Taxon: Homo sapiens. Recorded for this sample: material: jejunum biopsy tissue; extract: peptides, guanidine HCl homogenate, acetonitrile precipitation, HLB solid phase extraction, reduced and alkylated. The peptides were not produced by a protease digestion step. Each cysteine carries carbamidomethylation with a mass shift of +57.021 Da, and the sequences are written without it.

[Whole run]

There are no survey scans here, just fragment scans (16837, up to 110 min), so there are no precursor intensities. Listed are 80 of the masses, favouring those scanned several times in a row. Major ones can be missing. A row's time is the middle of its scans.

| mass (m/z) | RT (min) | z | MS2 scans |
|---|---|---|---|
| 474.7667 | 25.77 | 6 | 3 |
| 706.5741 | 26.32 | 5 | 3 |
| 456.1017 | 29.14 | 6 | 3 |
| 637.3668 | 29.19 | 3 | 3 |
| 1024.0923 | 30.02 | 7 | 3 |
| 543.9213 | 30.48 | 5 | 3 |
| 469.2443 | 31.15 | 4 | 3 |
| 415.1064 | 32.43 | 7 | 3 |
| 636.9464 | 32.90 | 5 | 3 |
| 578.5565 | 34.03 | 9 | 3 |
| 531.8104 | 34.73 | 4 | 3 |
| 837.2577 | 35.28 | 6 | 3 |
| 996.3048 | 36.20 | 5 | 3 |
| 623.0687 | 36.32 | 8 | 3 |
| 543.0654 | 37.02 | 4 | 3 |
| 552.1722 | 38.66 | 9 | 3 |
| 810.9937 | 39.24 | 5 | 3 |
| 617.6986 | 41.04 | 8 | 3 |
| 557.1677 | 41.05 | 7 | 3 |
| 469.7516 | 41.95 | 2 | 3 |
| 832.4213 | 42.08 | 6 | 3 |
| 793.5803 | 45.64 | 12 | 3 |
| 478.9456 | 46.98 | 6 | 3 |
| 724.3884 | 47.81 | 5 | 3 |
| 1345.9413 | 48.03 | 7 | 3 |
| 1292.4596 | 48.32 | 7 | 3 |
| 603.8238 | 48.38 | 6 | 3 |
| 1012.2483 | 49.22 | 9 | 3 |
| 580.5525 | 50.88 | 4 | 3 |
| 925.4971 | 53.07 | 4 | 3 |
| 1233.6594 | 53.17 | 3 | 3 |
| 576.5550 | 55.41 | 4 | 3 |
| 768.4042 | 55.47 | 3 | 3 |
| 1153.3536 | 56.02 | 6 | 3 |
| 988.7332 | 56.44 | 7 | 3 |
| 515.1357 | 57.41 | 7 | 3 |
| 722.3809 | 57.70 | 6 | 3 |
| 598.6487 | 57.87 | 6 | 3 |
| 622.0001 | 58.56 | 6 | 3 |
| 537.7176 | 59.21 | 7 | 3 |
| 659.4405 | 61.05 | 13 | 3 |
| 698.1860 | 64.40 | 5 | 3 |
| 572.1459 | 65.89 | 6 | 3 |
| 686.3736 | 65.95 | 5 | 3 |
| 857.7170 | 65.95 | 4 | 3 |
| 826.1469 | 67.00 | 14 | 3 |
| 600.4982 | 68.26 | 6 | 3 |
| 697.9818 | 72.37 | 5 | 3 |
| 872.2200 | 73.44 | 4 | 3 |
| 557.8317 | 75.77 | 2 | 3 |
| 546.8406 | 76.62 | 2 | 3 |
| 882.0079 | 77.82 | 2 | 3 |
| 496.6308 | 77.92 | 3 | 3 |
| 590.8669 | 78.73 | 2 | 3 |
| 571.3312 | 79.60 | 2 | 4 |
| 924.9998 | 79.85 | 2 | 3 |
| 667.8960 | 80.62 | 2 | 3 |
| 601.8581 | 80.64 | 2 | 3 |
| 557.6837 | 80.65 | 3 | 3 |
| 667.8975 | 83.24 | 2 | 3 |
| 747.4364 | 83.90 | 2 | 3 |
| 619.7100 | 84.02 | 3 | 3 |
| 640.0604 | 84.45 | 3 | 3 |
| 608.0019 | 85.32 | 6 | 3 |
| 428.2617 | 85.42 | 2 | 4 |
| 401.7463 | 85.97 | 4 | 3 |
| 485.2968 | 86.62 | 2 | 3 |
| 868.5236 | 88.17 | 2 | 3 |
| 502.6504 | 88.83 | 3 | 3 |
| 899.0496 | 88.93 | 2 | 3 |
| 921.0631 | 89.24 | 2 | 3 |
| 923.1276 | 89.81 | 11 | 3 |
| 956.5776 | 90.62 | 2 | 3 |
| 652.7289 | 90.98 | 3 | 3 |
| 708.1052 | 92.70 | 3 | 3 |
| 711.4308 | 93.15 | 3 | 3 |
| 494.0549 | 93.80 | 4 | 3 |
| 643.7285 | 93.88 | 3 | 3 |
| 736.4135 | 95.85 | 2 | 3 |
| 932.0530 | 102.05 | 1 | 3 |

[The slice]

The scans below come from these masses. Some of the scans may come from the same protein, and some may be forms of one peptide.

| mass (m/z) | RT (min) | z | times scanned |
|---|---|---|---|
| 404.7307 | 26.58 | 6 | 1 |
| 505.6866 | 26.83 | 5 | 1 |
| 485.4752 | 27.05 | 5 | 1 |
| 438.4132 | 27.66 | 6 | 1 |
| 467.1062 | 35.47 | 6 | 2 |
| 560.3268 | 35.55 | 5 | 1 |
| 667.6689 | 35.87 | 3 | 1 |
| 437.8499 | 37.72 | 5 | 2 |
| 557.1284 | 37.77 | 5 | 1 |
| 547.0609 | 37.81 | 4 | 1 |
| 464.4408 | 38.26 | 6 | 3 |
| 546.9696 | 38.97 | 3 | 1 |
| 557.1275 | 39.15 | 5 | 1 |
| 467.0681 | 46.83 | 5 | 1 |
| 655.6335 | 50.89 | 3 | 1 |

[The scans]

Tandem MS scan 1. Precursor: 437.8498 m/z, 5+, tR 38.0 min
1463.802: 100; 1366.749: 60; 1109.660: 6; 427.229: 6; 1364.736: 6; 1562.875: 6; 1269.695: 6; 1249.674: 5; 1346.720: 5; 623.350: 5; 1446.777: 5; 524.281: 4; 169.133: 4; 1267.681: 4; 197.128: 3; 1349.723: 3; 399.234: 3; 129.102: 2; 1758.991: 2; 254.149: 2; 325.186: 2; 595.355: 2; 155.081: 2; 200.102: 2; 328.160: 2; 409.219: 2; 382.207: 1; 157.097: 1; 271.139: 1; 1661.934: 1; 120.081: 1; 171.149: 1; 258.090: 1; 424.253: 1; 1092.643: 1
Peptide: VGAAAGPVVPPCPGRIRHFKV (90%)
Fragment annotation:
* 1463.80 = y12
* 1366.75 = y11
* 1109.66 = y9
* 427.23 = b6
* 1562.88 = y13
* 1269.70 = y10
* 623.35 = b8
* 1446.78 = y12-NH3
* 524.28 = b7
* 197.13 = y3 2+
* 1349.72 = y11-NH3
* 399.23 = a6
* 129.10 = a2
* 1758.99 = y15
* 254.15 = internal GPV
* 325.19 = internal AGPV
* 595.36 = a8
* 155.08 = internal GP
* 200.10 = internal GAA
* 409.22 = b6-H2O
* 157.10 = b2
* 271.14 = internal GAAA
* 1661.93 = y14
* 120.08 = immonium F
* 258.09 = internal PC
* 1092.64 = y9-NH3

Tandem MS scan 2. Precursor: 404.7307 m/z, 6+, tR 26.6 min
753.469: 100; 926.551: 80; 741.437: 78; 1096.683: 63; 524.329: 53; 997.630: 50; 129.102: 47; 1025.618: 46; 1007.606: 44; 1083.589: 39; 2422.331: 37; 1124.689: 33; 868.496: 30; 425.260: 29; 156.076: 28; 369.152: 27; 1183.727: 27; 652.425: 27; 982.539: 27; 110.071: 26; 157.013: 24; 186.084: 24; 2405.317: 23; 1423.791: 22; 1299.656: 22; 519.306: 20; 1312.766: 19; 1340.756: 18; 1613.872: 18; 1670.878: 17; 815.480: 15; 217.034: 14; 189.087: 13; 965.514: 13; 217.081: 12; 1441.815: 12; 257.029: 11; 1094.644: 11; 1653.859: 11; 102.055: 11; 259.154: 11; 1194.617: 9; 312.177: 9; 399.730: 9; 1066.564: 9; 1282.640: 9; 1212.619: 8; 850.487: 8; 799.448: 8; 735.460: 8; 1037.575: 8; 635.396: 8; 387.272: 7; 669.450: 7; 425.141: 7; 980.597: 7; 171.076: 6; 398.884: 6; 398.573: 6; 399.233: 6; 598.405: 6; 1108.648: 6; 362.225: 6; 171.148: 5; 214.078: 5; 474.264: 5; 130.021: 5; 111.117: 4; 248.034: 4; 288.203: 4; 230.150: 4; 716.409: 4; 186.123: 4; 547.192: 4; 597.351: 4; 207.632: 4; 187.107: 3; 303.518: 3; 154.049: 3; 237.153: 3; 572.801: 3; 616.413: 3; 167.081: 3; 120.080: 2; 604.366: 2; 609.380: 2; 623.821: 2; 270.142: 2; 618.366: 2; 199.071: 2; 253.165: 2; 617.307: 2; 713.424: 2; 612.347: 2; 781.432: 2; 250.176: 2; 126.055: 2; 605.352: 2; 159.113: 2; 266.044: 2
Peptide: TRRIVDGKVVSETNDTKVLRH (98%)
Fragment annotation:
* 753.47 = y6
* 926.55 = b8
* 741.44 = b6
* 524.33 = y4
* 997.63 = a9
* 1025.62 = b9
* 1007.61 = b9-H2O
* 1083.59 = y9
* 1124.69 = b10
* 868.50 = y7
* 425.26 = y3
* 156.08 = y1
* 652.43 = y5
* 982.54 = y8
* 110.07 = immonium H
* 1423.79 = b13-H2O
* 1299.66 = y11
* 1312.77 = a12
* 1340.76 = b12
* 1670.88 = b15
* 189.09 = internal SE-CO
* 965.51 = y8-NH3
* 217.08 = internal SE
* 1441.82 = b13
* 1653.86 = b15-NH3
* 102.06 = immonium E
* 1194.62 = y10-H2O
* 312.18 = y2
* 399.73 = b7 2+
* 1066.56 = y9-NH3
* 1282.64 = y11-NH3
* 1212.62 = y10
* 850.49 = y7-H2O
* 735.46 = y6-H2O
* 635.40 = y5-NH3
* 230.15 = internal TK
* 186.12 = internal GK
* 597.35 = b11-H2O 2+
* 207.63 = b3 2+
* 187.11 = internal VS
* 609.38 = b5-NH3
* 199.07 = internal SE-H2O
* 781.43 = b7-NH3
* 159.11 = internal VS-CO

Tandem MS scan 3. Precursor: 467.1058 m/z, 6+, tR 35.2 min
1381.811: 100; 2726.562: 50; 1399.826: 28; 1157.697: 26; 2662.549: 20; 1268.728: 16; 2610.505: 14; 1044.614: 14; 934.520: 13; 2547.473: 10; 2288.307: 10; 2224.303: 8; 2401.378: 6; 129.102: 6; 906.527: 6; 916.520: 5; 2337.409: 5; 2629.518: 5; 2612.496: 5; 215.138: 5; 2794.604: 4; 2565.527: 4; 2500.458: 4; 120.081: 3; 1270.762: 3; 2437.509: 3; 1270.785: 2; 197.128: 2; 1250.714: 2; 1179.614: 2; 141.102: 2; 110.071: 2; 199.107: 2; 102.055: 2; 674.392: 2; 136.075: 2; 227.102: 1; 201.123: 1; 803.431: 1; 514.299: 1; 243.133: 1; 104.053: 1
Peptide: APEVLPKPRMRGLLARRLRNHM[+15.9949]AV (30%); APEVLPKPRM[+15.9949]RGLLARRLRNHMAV (30%); none of these (40%)
Fragment annotation under the best match:
* 2726.56 = y23
* 2662.55 = b23-H2O
* 2288.31 = y19
* 2224.30 = y19-CH4SO
* 2401.38 = y20
* 2629.52 = y22
* 2612.50 = y22-NH3
* 2500.46 = y21
* 1250.71 = y21 2+
* 141.10 = a2
* 110.07 = immonium H
* 102.06 = immonium E
* 104.05 = immonium M

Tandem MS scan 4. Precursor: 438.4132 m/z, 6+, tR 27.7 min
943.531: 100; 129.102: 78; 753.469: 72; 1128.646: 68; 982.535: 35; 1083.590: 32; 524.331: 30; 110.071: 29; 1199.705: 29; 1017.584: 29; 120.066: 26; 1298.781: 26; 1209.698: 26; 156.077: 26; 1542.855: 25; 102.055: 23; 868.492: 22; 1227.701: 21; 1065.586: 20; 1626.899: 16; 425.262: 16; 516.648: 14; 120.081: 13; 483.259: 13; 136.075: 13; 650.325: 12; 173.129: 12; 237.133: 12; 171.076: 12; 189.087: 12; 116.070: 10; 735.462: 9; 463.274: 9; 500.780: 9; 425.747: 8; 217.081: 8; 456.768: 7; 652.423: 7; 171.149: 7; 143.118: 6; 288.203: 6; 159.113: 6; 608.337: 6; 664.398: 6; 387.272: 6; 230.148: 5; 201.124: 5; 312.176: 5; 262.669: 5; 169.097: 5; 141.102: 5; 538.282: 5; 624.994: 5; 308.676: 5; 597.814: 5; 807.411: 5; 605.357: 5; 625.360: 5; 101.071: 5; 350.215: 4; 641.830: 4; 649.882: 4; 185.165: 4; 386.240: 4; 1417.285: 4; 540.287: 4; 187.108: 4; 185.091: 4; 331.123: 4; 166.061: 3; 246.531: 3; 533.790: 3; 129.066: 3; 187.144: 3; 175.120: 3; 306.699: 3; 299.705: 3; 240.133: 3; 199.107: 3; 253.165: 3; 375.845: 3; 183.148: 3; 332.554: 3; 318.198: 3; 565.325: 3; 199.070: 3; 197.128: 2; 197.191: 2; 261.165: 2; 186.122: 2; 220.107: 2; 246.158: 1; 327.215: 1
Relative to scan 2, this peptide measures about 202.09 Da heavier. Shared peaks include that scan's y2, y3, y4, y5, y6, y7, y8 and y9. Shifted by that mass, divided by the ion's charge: that scan's b3 2+ to 308.68 (b5 2+ here), b6 to 943.53 (b8 here), b7 2+ to 500.78 (b9 2+ here), b8 to 1128.65 (b10 here), b9 to 1227.70 (b11 here).
Peptide: TTTRRIVDGKVVSETNDTKVLRH (99%)
Fragment annotation:
* 943.53 = b8
* 753.47 = y6
* 1128.65 = b10
* 982.54 = y8
* 1083.59 = y9
* 524.33 = y4
* 110.07 = immonium H
* 1209.70 = b11-H2O
* 156.08 = y1
* 1542.86 = b14
* 102.06 = immonium E
* 868.49 = y7
* 1227.70 = b11
* 1065.59 = y9-H2O
* 1626.90 = b15-NH3
* 425.26 = y3
* 483.26 = y8-NH3 2+
* 650.33 = y11 2+
* 189.09 = internal SE-CO
* 735.46 = y6-H2O
* 500.78 = b9 2+
* 425.75 = y7-H2O 2+
* 217.08 = internal SE
* 652.42 = y5
* 159.11 = internal VS-CO
* 230.15 = internal TK
* 312.18 = y2
* 262.67 = y4 2+
* 169.10 = internal VS-H2O
* 624.99 = b17 3+
* 308.68 = b5 2+
* 597.81 = y10-H2O 2+
* 605.36 = b11-H2O 2+
* 641.83 = y11-NH3 2+
* 187.11 = internal VS
* 185.09 = b2-H2O
* 331.12 = internal TND
* 533.79 = y9-NH3 2+
* 318.20 = y5-NH3 2+
* 199.07 = internal SE-H2O
* 186.12 = internal GK

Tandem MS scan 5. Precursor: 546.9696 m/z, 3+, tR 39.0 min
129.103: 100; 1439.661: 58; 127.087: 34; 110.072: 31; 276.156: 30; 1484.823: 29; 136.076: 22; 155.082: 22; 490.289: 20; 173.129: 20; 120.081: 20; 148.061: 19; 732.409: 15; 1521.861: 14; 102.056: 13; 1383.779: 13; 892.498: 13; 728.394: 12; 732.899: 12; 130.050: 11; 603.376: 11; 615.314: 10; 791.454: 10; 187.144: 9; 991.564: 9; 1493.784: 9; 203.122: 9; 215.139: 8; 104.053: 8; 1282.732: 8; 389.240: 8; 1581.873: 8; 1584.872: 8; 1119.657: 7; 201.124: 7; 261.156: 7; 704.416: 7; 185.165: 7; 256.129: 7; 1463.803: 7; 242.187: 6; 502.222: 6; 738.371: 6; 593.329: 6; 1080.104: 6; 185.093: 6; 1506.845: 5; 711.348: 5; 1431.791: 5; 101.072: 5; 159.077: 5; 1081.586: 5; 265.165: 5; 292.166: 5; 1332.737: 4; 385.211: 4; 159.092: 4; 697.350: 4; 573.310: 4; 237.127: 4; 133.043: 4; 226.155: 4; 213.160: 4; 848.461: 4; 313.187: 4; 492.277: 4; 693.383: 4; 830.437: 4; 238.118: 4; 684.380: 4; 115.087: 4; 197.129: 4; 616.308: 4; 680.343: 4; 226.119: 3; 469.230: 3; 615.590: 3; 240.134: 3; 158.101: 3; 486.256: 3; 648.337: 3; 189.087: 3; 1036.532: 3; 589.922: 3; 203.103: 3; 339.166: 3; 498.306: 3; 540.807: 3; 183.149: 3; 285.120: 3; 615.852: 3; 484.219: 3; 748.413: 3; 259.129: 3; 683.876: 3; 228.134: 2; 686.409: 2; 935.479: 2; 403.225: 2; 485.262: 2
Peptide: GPTTYKVTSTLTIKE (99%)
Fragment annotation:
* 127.09 = a2
* 276.16 = y2
* 1484.82 = y13
* 136.08 = immonium Y
* 155.08 = b2
* 490.29 = y4
* 148.06 = y1
* 102.06 = immonium E
* 1383.78 = y12
* 892.50 = y8
* 130.05 = y1-H2O
* 603.38 = y5
* 791.45 = y7
* 991.56 = y9
* 1282.73 = y11
* 389.24 = y3
* 1581.87 = y14
* 1119.66 = y10
* 704.42 = y6
* 256.13 = b3
* 848.46 = b8
* 830.44 = b8-H2O
* 238.12 = b3-H2O
* 684.38 = y12-NH3 2+ iso1
* 648.34 = b6
* 1036.53 = b10
* 339.17 = b4-H2O
* 259.13 = y2-NH3
* 683.88 = y12-NH3 2+
* 228.13 = a3
* 686.41 = y6-H2O
* 935.48 = b9

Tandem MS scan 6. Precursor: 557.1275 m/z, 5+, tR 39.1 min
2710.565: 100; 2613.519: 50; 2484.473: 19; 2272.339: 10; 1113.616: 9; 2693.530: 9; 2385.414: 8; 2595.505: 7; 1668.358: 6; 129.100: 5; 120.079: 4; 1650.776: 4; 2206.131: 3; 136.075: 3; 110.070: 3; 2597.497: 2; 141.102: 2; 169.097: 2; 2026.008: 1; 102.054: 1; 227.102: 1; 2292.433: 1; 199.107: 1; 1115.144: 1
Peptide: APEVLPKPRMRGLLARRLRNHMAV (60%); none of these (40%)
Fragment annotation:
* 2710.57 = y23
* 2613.52 = y22
* 2484.47 = y21
* 2272.34 = y19
* 2693.53 = y23-NH3
* 2385.41 = y20
* 2595.51 = y22-H2O
* 110.07 = immonium H
* 141.10 = a2
* 169.10 = b2
* 102.05 = immonium E
* 227.10 = internal PE
* 199.11 = internal PE-CO

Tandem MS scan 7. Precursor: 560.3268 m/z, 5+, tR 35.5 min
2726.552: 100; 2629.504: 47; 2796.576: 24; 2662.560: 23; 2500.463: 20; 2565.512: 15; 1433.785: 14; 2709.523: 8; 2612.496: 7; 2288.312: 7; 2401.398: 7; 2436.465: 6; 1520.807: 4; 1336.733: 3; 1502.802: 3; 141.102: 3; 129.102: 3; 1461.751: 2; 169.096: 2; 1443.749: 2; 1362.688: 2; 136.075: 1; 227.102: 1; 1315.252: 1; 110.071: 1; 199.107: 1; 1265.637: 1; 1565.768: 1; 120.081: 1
Peptide: APEVLPKPRMRGLLARRLRNHM[+15.9949]AV (30%); APEVLPKPRM[+15.9949]RGLLARRLRNHMAV (30%); none of these (40%)
Fragment annotation under the best match:
* 2726.55 = y23
* 2629.50 = y22
* 2662.56 = y23-CH4SO
* 2500.46 = y21
* 2565.51 = y22-CH4SO
* 2709.52 = y23-NH3
* 2612.50 = y22-NH3
* 2288.31 = y19
* 2401.40 = y20
* 2436.47 = y21-CH4SO
* 141.10 = a2
* 169.10 = b2
* 227.10 = internal PE
* 1315.25 = y22 2+
* 110.07 = immonium H
* 199.11 = internal PE-CO

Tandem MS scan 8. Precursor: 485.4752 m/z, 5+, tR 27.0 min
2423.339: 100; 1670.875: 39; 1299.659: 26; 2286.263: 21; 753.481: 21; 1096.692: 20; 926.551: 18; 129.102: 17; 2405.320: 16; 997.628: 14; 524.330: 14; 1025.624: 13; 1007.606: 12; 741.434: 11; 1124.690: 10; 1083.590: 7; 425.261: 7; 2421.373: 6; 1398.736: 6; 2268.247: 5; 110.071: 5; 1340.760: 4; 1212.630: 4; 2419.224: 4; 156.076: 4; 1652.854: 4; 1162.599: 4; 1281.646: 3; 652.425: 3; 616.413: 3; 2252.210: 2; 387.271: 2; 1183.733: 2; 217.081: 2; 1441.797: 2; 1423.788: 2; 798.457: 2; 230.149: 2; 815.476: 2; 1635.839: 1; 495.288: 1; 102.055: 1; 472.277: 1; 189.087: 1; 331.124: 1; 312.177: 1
Same neutral mass as scan 2, in a different charge state and at about the same time. Shared peaks include scan 2's y1, y2, y3, y4, y5, y9, y10 and y11.
Peptide: TRRIVDGKVVSETNDTKVLRH (99%)
Fragment annotation:
* 2423.34 = precursor
* 1670.88 = b15
* 1299.66 = y11
* 1096.69 = a10
* 926.55 = b8
* 997.63 = a9
* 524.33 = y4
* 1025.62 = b9
* 1007.61 = b9-H2O
* 741.43 = b6
* 1124.69 = b10
* 1083.59 = y9
* 425.26 = y3
* 1398.74 = y12
* 110.07 = immonium H
* 1340.76 = b12
* 1212.63 = y10
* 156.08 = y1
* 1652.85 = b15-H2O
* 1281.65 = y11-H2O
* 652.43 = y5
* 217.08 = internal SE
* 1441.80 = b13
* 1423.79 = b13-H2O
* 798.46 = b7
* 230.15 = internal TK
* 102.06 = immonium E
* 189.09 = internal SE-CO
* 331.12 = internal TND
* 312.18 = y2

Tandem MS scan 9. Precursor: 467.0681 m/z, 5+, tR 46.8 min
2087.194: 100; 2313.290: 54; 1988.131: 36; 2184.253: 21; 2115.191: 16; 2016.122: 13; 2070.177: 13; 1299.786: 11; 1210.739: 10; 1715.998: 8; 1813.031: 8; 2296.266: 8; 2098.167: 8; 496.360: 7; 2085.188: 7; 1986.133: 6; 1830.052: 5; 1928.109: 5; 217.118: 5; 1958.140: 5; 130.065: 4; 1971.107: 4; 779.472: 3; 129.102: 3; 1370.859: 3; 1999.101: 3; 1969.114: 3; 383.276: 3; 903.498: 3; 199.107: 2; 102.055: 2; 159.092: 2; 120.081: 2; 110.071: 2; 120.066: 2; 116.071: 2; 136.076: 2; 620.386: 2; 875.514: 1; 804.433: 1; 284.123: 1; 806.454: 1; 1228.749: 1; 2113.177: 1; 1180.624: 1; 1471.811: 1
Peptide: VTRFLGPRYRELVKNWVPT (90%)
Fragment annotation:
* 2087.19 = a17
* 1988.13 = a16
* 2115.19 = b17
* 2016.12 = b16
* 1716.00 = b14
* 1813.03 = b15-NH3
* 2098.17 = b17-NH3
* 1830.05 = b15
* 217.12 = y2
* 1999.10 = b16-NH3
* 199.11 = y2-H2O
* 102.06 = y1-H2O
* 159.09 = immonium W
* 120.08 = immonium F
* 120.07 = y1
* 136.08 = immonium Y
* 2113.18 = y17-H2O
* 1471.81 = b12-NH3

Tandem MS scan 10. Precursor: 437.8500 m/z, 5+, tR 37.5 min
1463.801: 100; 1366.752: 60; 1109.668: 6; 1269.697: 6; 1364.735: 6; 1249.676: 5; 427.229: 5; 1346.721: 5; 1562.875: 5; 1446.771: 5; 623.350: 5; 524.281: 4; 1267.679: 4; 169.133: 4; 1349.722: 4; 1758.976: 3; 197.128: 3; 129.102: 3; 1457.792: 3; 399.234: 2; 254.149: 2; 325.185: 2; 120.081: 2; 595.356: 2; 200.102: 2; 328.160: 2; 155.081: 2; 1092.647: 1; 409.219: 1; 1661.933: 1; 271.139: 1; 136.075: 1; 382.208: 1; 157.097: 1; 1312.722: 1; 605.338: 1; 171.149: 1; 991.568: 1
The same precursor as scan 1. The peaks in common include scan 1's y3 2+, y9, y10, y11, y12, y13, y14 and y15.
Peptide: VGAAAGPVVPPCPGRIRHFKV (90%)
Fragment annotation:
* 1463.80 = y12
* 1366.75 = y11
* 1109.67 = y9
* 1269.70 = y10
* 427.23 = b6
* 1562.88 = y13
* 1446.77 = y12-NH3
* 623.35 = b8
* 524.28 = b7
* 1349.72 = y11-NH3
* 1758.98 = y15
* 197.13 = y3 2+
* 129.10 = a2
* 399.23 = a6
* 254.15 = internal GPV
* 325.19 = internal AGPV
* 120.08 = immonium F
* 595.36 = a8
* 200.10 = internal GAA
* 155.08 = internal GP
* 1092.65 = y9-NH3
* 409.22 = b6-H2O
* 1661.93 = y14
* 271.14 = internal GAAA
* 157.10 = b2
* 605.34 = b8-H2O

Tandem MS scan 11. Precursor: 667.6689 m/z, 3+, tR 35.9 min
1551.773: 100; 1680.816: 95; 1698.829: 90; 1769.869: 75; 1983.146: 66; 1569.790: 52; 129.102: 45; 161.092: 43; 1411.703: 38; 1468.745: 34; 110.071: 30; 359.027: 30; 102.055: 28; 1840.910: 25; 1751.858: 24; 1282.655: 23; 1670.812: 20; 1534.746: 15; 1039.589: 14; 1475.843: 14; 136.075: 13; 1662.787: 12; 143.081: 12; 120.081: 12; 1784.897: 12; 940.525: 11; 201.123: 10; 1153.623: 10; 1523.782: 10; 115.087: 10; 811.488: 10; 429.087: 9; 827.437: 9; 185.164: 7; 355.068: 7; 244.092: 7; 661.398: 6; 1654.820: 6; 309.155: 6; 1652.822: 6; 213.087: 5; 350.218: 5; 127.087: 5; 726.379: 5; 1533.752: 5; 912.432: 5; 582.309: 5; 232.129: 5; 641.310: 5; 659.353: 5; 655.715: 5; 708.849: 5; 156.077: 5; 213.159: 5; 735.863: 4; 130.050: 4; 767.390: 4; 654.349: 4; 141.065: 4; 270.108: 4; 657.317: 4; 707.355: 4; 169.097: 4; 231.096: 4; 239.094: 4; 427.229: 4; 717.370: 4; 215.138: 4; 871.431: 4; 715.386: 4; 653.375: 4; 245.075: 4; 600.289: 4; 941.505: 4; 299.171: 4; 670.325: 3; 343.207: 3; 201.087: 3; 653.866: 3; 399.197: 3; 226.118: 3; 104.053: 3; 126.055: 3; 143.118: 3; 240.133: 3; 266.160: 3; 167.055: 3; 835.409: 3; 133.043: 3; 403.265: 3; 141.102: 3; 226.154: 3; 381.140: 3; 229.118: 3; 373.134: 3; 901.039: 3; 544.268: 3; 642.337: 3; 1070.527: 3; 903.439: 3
Peptide: IVHKSFVEVNEEGTEAAAA (99%)
Fragment annotation:
* 1551.77 = b14-H2O
* 1680.82 = b15-H2O
* 1698.83 = b15
* 1769.87 = b16
* 1569.79 = b14
* 161.09 = y2
* 1411.70 = b12
* 1468.75 = b13
* 110.07 = immonium H
* 102.06 = immonium E
* 1840.91 = b17
* 1751.86 = b16-H2O
* 1282.66 = b11
* 1039.59 = b9
* 143.08 = y2-H2O
* 120.08 = immonium F
* 940.53 = b8
* 201.12 = internal VE-CO
* 1153.62 = b10
* 811.49 = b7
* 185.16 = a2
* 244.09 = internal NE
* 213.09 = internal TE-H2O
* 350.22 = b3
* 912.43 = b17-NH3 2+
* 232.13 = y3
* 213.16 = b2
* 231.10 = internal TE
* 201.09 = internal EA
* 266.16 = internal HK
* 229.12 = internal VE
* 373.13 = internal NEE

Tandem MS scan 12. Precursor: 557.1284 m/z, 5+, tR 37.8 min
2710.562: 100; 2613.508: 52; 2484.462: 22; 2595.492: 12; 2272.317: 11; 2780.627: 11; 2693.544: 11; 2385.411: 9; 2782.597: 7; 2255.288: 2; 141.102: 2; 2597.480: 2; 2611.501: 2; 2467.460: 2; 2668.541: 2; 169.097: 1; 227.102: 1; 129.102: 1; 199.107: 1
Peptide: APEVLPKPRMRGLLARRLRNHMAV (60%); none of these (40%)
Fragment annotation:
* 2710.56 = y23
* 2613.51 = y22
* 2484.46 = y21
* 2595.49 = y22-H2O
* 2272.32 = y19
* 2693.54 = y23-NH3
* 2385.41 = y20
* 2255.29 = y19-NH3
* 141.10 = a2
* 2467.46 = y21-NH3
* 169.10 = b2
* 227.10 = internal PE
* 199.11 = internal PE-CO

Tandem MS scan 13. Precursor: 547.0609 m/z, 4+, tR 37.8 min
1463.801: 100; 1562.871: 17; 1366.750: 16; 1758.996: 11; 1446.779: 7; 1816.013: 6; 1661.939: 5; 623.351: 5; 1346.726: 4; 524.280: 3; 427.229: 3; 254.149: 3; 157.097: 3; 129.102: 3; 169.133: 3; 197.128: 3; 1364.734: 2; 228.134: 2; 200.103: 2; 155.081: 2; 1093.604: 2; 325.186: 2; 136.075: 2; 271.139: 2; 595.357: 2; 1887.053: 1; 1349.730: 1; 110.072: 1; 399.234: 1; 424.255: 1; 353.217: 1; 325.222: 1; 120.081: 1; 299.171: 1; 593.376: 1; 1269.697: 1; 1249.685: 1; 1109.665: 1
Same neutral mass as scan 10, at another charge and at about the same time. Shared peaks include that scan's y3 2+, y9, y10, y11, y12, y13, y14 and y15.
Peptide: VGAAAGPVVPPCPGRIRHFKV (99%)
Fragment annotation:
* 1463.80 = y12
* 1562.87 = y13
* 1366.75 = y11
* 1759.00 = y15
* 1446.78 = y12-NH3
* 1816.01 = y16
* 1661.94 = y14
* 623.35 = b8
* 524.28 = b7
* 427.23 = b6
* 254.15 = internal GPV
* 157.10 = b2
* 129.10 = a2
* 197.13 = y3 2+
* 228.13 = b3
* 200.10 = internal GAA
* 155.08 = internal GP
* 325.19 = internal AGPV
* 271.14 = internal GAAA
* 595.36 = a8
* 1887.05 = y17
* 1349.73 = y11-NH3
* 110.07 = immonium H
* 399.23 = a6
* 353.22 = internal GPVV
* 120.08 = immonium F
* 299.17 = b4
* 1269.70 = y10
* 1109.67 = y9

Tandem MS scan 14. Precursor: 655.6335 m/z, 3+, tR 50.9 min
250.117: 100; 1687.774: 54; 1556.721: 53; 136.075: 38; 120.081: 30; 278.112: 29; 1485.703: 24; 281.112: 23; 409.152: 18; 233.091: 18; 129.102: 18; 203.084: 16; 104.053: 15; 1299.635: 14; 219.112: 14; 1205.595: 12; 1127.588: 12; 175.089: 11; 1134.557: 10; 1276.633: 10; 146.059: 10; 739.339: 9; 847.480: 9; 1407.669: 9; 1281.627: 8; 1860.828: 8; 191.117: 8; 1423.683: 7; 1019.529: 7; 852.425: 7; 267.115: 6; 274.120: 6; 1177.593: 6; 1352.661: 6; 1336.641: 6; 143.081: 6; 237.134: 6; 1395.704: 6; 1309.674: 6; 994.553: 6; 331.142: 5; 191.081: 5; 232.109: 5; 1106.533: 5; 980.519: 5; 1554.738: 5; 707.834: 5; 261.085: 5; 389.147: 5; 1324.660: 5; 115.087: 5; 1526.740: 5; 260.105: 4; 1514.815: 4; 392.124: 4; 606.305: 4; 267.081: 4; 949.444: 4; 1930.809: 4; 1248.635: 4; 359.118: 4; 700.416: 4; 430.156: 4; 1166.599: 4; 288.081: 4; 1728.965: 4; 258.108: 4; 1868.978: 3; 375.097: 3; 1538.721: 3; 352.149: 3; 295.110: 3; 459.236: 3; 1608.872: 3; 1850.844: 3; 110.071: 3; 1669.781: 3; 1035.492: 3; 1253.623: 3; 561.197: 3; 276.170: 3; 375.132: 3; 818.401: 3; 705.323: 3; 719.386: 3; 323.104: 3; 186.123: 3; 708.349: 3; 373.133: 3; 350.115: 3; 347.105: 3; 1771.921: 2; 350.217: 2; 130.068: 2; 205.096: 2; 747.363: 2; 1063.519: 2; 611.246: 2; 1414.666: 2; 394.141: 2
Peptide: NYMAADGDFKIKCVAFD (99%)
Fragment annotation:
* 250.12 = a2
* 1687.77 = y15
* 1556.72 = y14
* 136.08 = immonium Y
* 120.08 = immonium F
* 278.11 = b2
* 1485.70 = y13
* 281.11 = y2
* 409.15 = b3
* 203.08 = internal MA
* 104.05 = immonium M
* 1299.64 = y11
* 219.11 = internal AF
* 1127.59 = y9
* 175.09 = internal MA-CO
* 739.34 = y6
* 1281.63 = y11-H2O
* 191.12 = internal AF-CO
* 852.43 = y7
* 267.12 = internal YM-CO
* 274.12 = internal MAA
* 1336.64 = b12-H2O
* 143.08 = internal AA
* 331.14 = internal CVA
* 980.52 = y8
* 707.83 = y12 2+
* 261.09 = b2-NH3
* 389.15 = internal MAAD
* 115.09 = internal AA-CO
* 260.11 = b2-H2O
* 392.12 = b3-NH3
* 359.12 = internal ADGD
* 288.08 = internal DGD
* 258.11 = internal AAD
* 1538.72 = y14-H2O
* 352.15 = y3
* 295.11 = internal YM
* 459.24 = internal KCVA
* 1850.84 = y16
* 276.17 = internal FK
* 611.25 = y5
* 1414.67 = y12

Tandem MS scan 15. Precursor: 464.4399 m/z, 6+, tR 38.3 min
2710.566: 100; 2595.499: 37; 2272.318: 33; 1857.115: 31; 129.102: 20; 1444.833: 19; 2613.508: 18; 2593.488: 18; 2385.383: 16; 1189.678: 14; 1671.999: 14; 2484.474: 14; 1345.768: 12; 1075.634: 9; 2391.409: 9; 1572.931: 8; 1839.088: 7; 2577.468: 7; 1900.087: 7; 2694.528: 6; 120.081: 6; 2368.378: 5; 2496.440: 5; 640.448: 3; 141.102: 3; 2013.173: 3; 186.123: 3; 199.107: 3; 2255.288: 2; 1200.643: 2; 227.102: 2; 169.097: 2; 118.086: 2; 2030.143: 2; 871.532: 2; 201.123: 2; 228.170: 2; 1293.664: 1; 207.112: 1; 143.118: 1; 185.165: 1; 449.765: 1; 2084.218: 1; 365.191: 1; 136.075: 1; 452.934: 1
Peptide: APEVLPKPRMRGLLARRLRNHMAV (90%)
Fragment annotation:
* 2710.57 = y23
* 2595.50 = y22-H2O
* 2272.32 = y19
* 2613.51 = y22
* 2593.49 = b22
* 2385.38 = y20
* 2484.47 = y21
* 2368.38 = y20-NH3
* 141.10 = a2
* 199.11 = internal PE-CO
* 2255.29 = y19-NH3
* 227.10 = internal PE
* 169.10 = b2
* 118.09 = y1
* 2030.14 = y17-NH3

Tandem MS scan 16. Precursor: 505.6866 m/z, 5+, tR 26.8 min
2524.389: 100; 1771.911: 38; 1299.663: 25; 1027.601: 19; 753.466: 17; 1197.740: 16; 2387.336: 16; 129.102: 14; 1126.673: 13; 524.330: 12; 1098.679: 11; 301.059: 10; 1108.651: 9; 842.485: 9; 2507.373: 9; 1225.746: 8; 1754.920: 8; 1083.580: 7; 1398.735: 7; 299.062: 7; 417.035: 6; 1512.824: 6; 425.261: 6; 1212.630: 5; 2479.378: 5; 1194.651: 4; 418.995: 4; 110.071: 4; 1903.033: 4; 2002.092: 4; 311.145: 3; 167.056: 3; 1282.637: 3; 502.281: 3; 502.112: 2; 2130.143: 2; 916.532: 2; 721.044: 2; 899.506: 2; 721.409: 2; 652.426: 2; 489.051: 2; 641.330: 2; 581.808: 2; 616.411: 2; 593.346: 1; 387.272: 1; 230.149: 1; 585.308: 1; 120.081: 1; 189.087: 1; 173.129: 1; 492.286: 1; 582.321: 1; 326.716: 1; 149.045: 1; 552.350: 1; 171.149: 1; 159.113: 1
Relative to scan 4, this peptide measures about 101.04 Da lighter. Recurring here: that scan's y3, y4, y5, y6 and y9. Moved by the same mass: scan 4's b8 to 842.49 (b7 here), b10 to 1027.60 (b9 here), b11 to 1126.67 (b10 here).
Peptide: TTRRIVDGKVVSETNDTKVLRH (99%)
Fragment annotation:
* 2524.39 = precursor
* 1299.66 = y11
* 1027.60 = b9
* 753.47 = y6
* 1197.74 = a11
* 1126.67 = b10
* 524.33 = y4
* 1098.68 = a10
* 1108.65 = b10-H2O
* 842.49 = b7
* 1225.75 = b11
* 1083.58 = y9
* 1398.74 = y12
* 425.26 = y3
* 1212.63 = y10
* 110.07 = immonium H
* 1282.64 = y11-NH3
* 502.28 = precursor-NH3 5+
* 899.51 = b8
* 721.41 = b13 2+
* 652.43 = y5
* 641.33 = y11-H2O 2+
* 230.15 = internal TK
* 326.72 = y5 2+

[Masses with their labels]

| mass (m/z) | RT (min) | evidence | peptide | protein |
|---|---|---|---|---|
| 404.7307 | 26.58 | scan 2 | TRRIVDGKVVSETNDTKVLRH | KRT18 (or a close relative) |
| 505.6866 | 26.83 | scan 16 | TTRRIVDGKVVSETNDTKVLRH | KRT18 (or a close relative) |
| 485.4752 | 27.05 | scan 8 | TRRIVDGKVVSETNDTKVLRH | KRT18 (or a close relative) |
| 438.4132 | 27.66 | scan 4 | TTTRRIVDGKVVSETNDTKVLRH | KRT18 (or a close relative) |
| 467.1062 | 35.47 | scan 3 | APEVLPKPRMRGLLARRLRNHM[+15.9949]AV (only a guess) | COX6C, if the peptide is right |
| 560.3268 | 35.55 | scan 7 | APEVLPKPRMRGLLARRLRNHM[+15.9949]AV (only a guess) | COX6C, if the peptide is right |
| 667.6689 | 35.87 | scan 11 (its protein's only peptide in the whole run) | IVHKSFVEVNEEGTEAAAA | SERPINB1 (rests on one peptide) |
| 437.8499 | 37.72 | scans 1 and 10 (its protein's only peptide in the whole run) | VGAAAGPVVPPCPGRIRHFKV | AHSG (rests on one peptide) |
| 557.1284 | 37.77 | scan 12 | APEVLPKPRMRGLLARRLRNHMAV (uncertain) | COX6C, if the peptide is right |
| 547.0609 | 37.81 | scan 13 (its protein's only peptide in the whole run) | VGAAAGPVVPPCPGRIRHFKV | AHSG (rests on one peptide) |
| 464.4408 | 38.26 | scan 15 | APEVLPKPRMRGLLARRLRNHMAV | COX6C |
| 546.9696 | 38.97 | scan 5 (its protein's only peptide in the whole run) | GPTTYKVTSTLTIKE | IGHM (or a close relative) (rests on one peptide) |
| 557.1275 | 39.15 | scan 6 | APEVLPKPRMRGLLARRLRNHMAV (uncertain) | COX6C, if the peptide is right |
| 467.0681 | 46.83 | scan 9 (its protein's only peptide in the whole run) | VTRFLGPRYRELVKNWVPT | UQCR11 (rests on one peptide) |
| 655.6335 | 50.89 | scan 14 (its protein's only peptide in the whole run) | NYMAADGDFKIKCVAFD | LGALS1 (rests on one peptide) |

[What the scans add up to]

- Scans 2, 4, 8 and 16: 3 peptides of Keratin, type I cytoskeletal 18 (KRT18, P05783). These scans cover residues 408-430 of its 430 residues.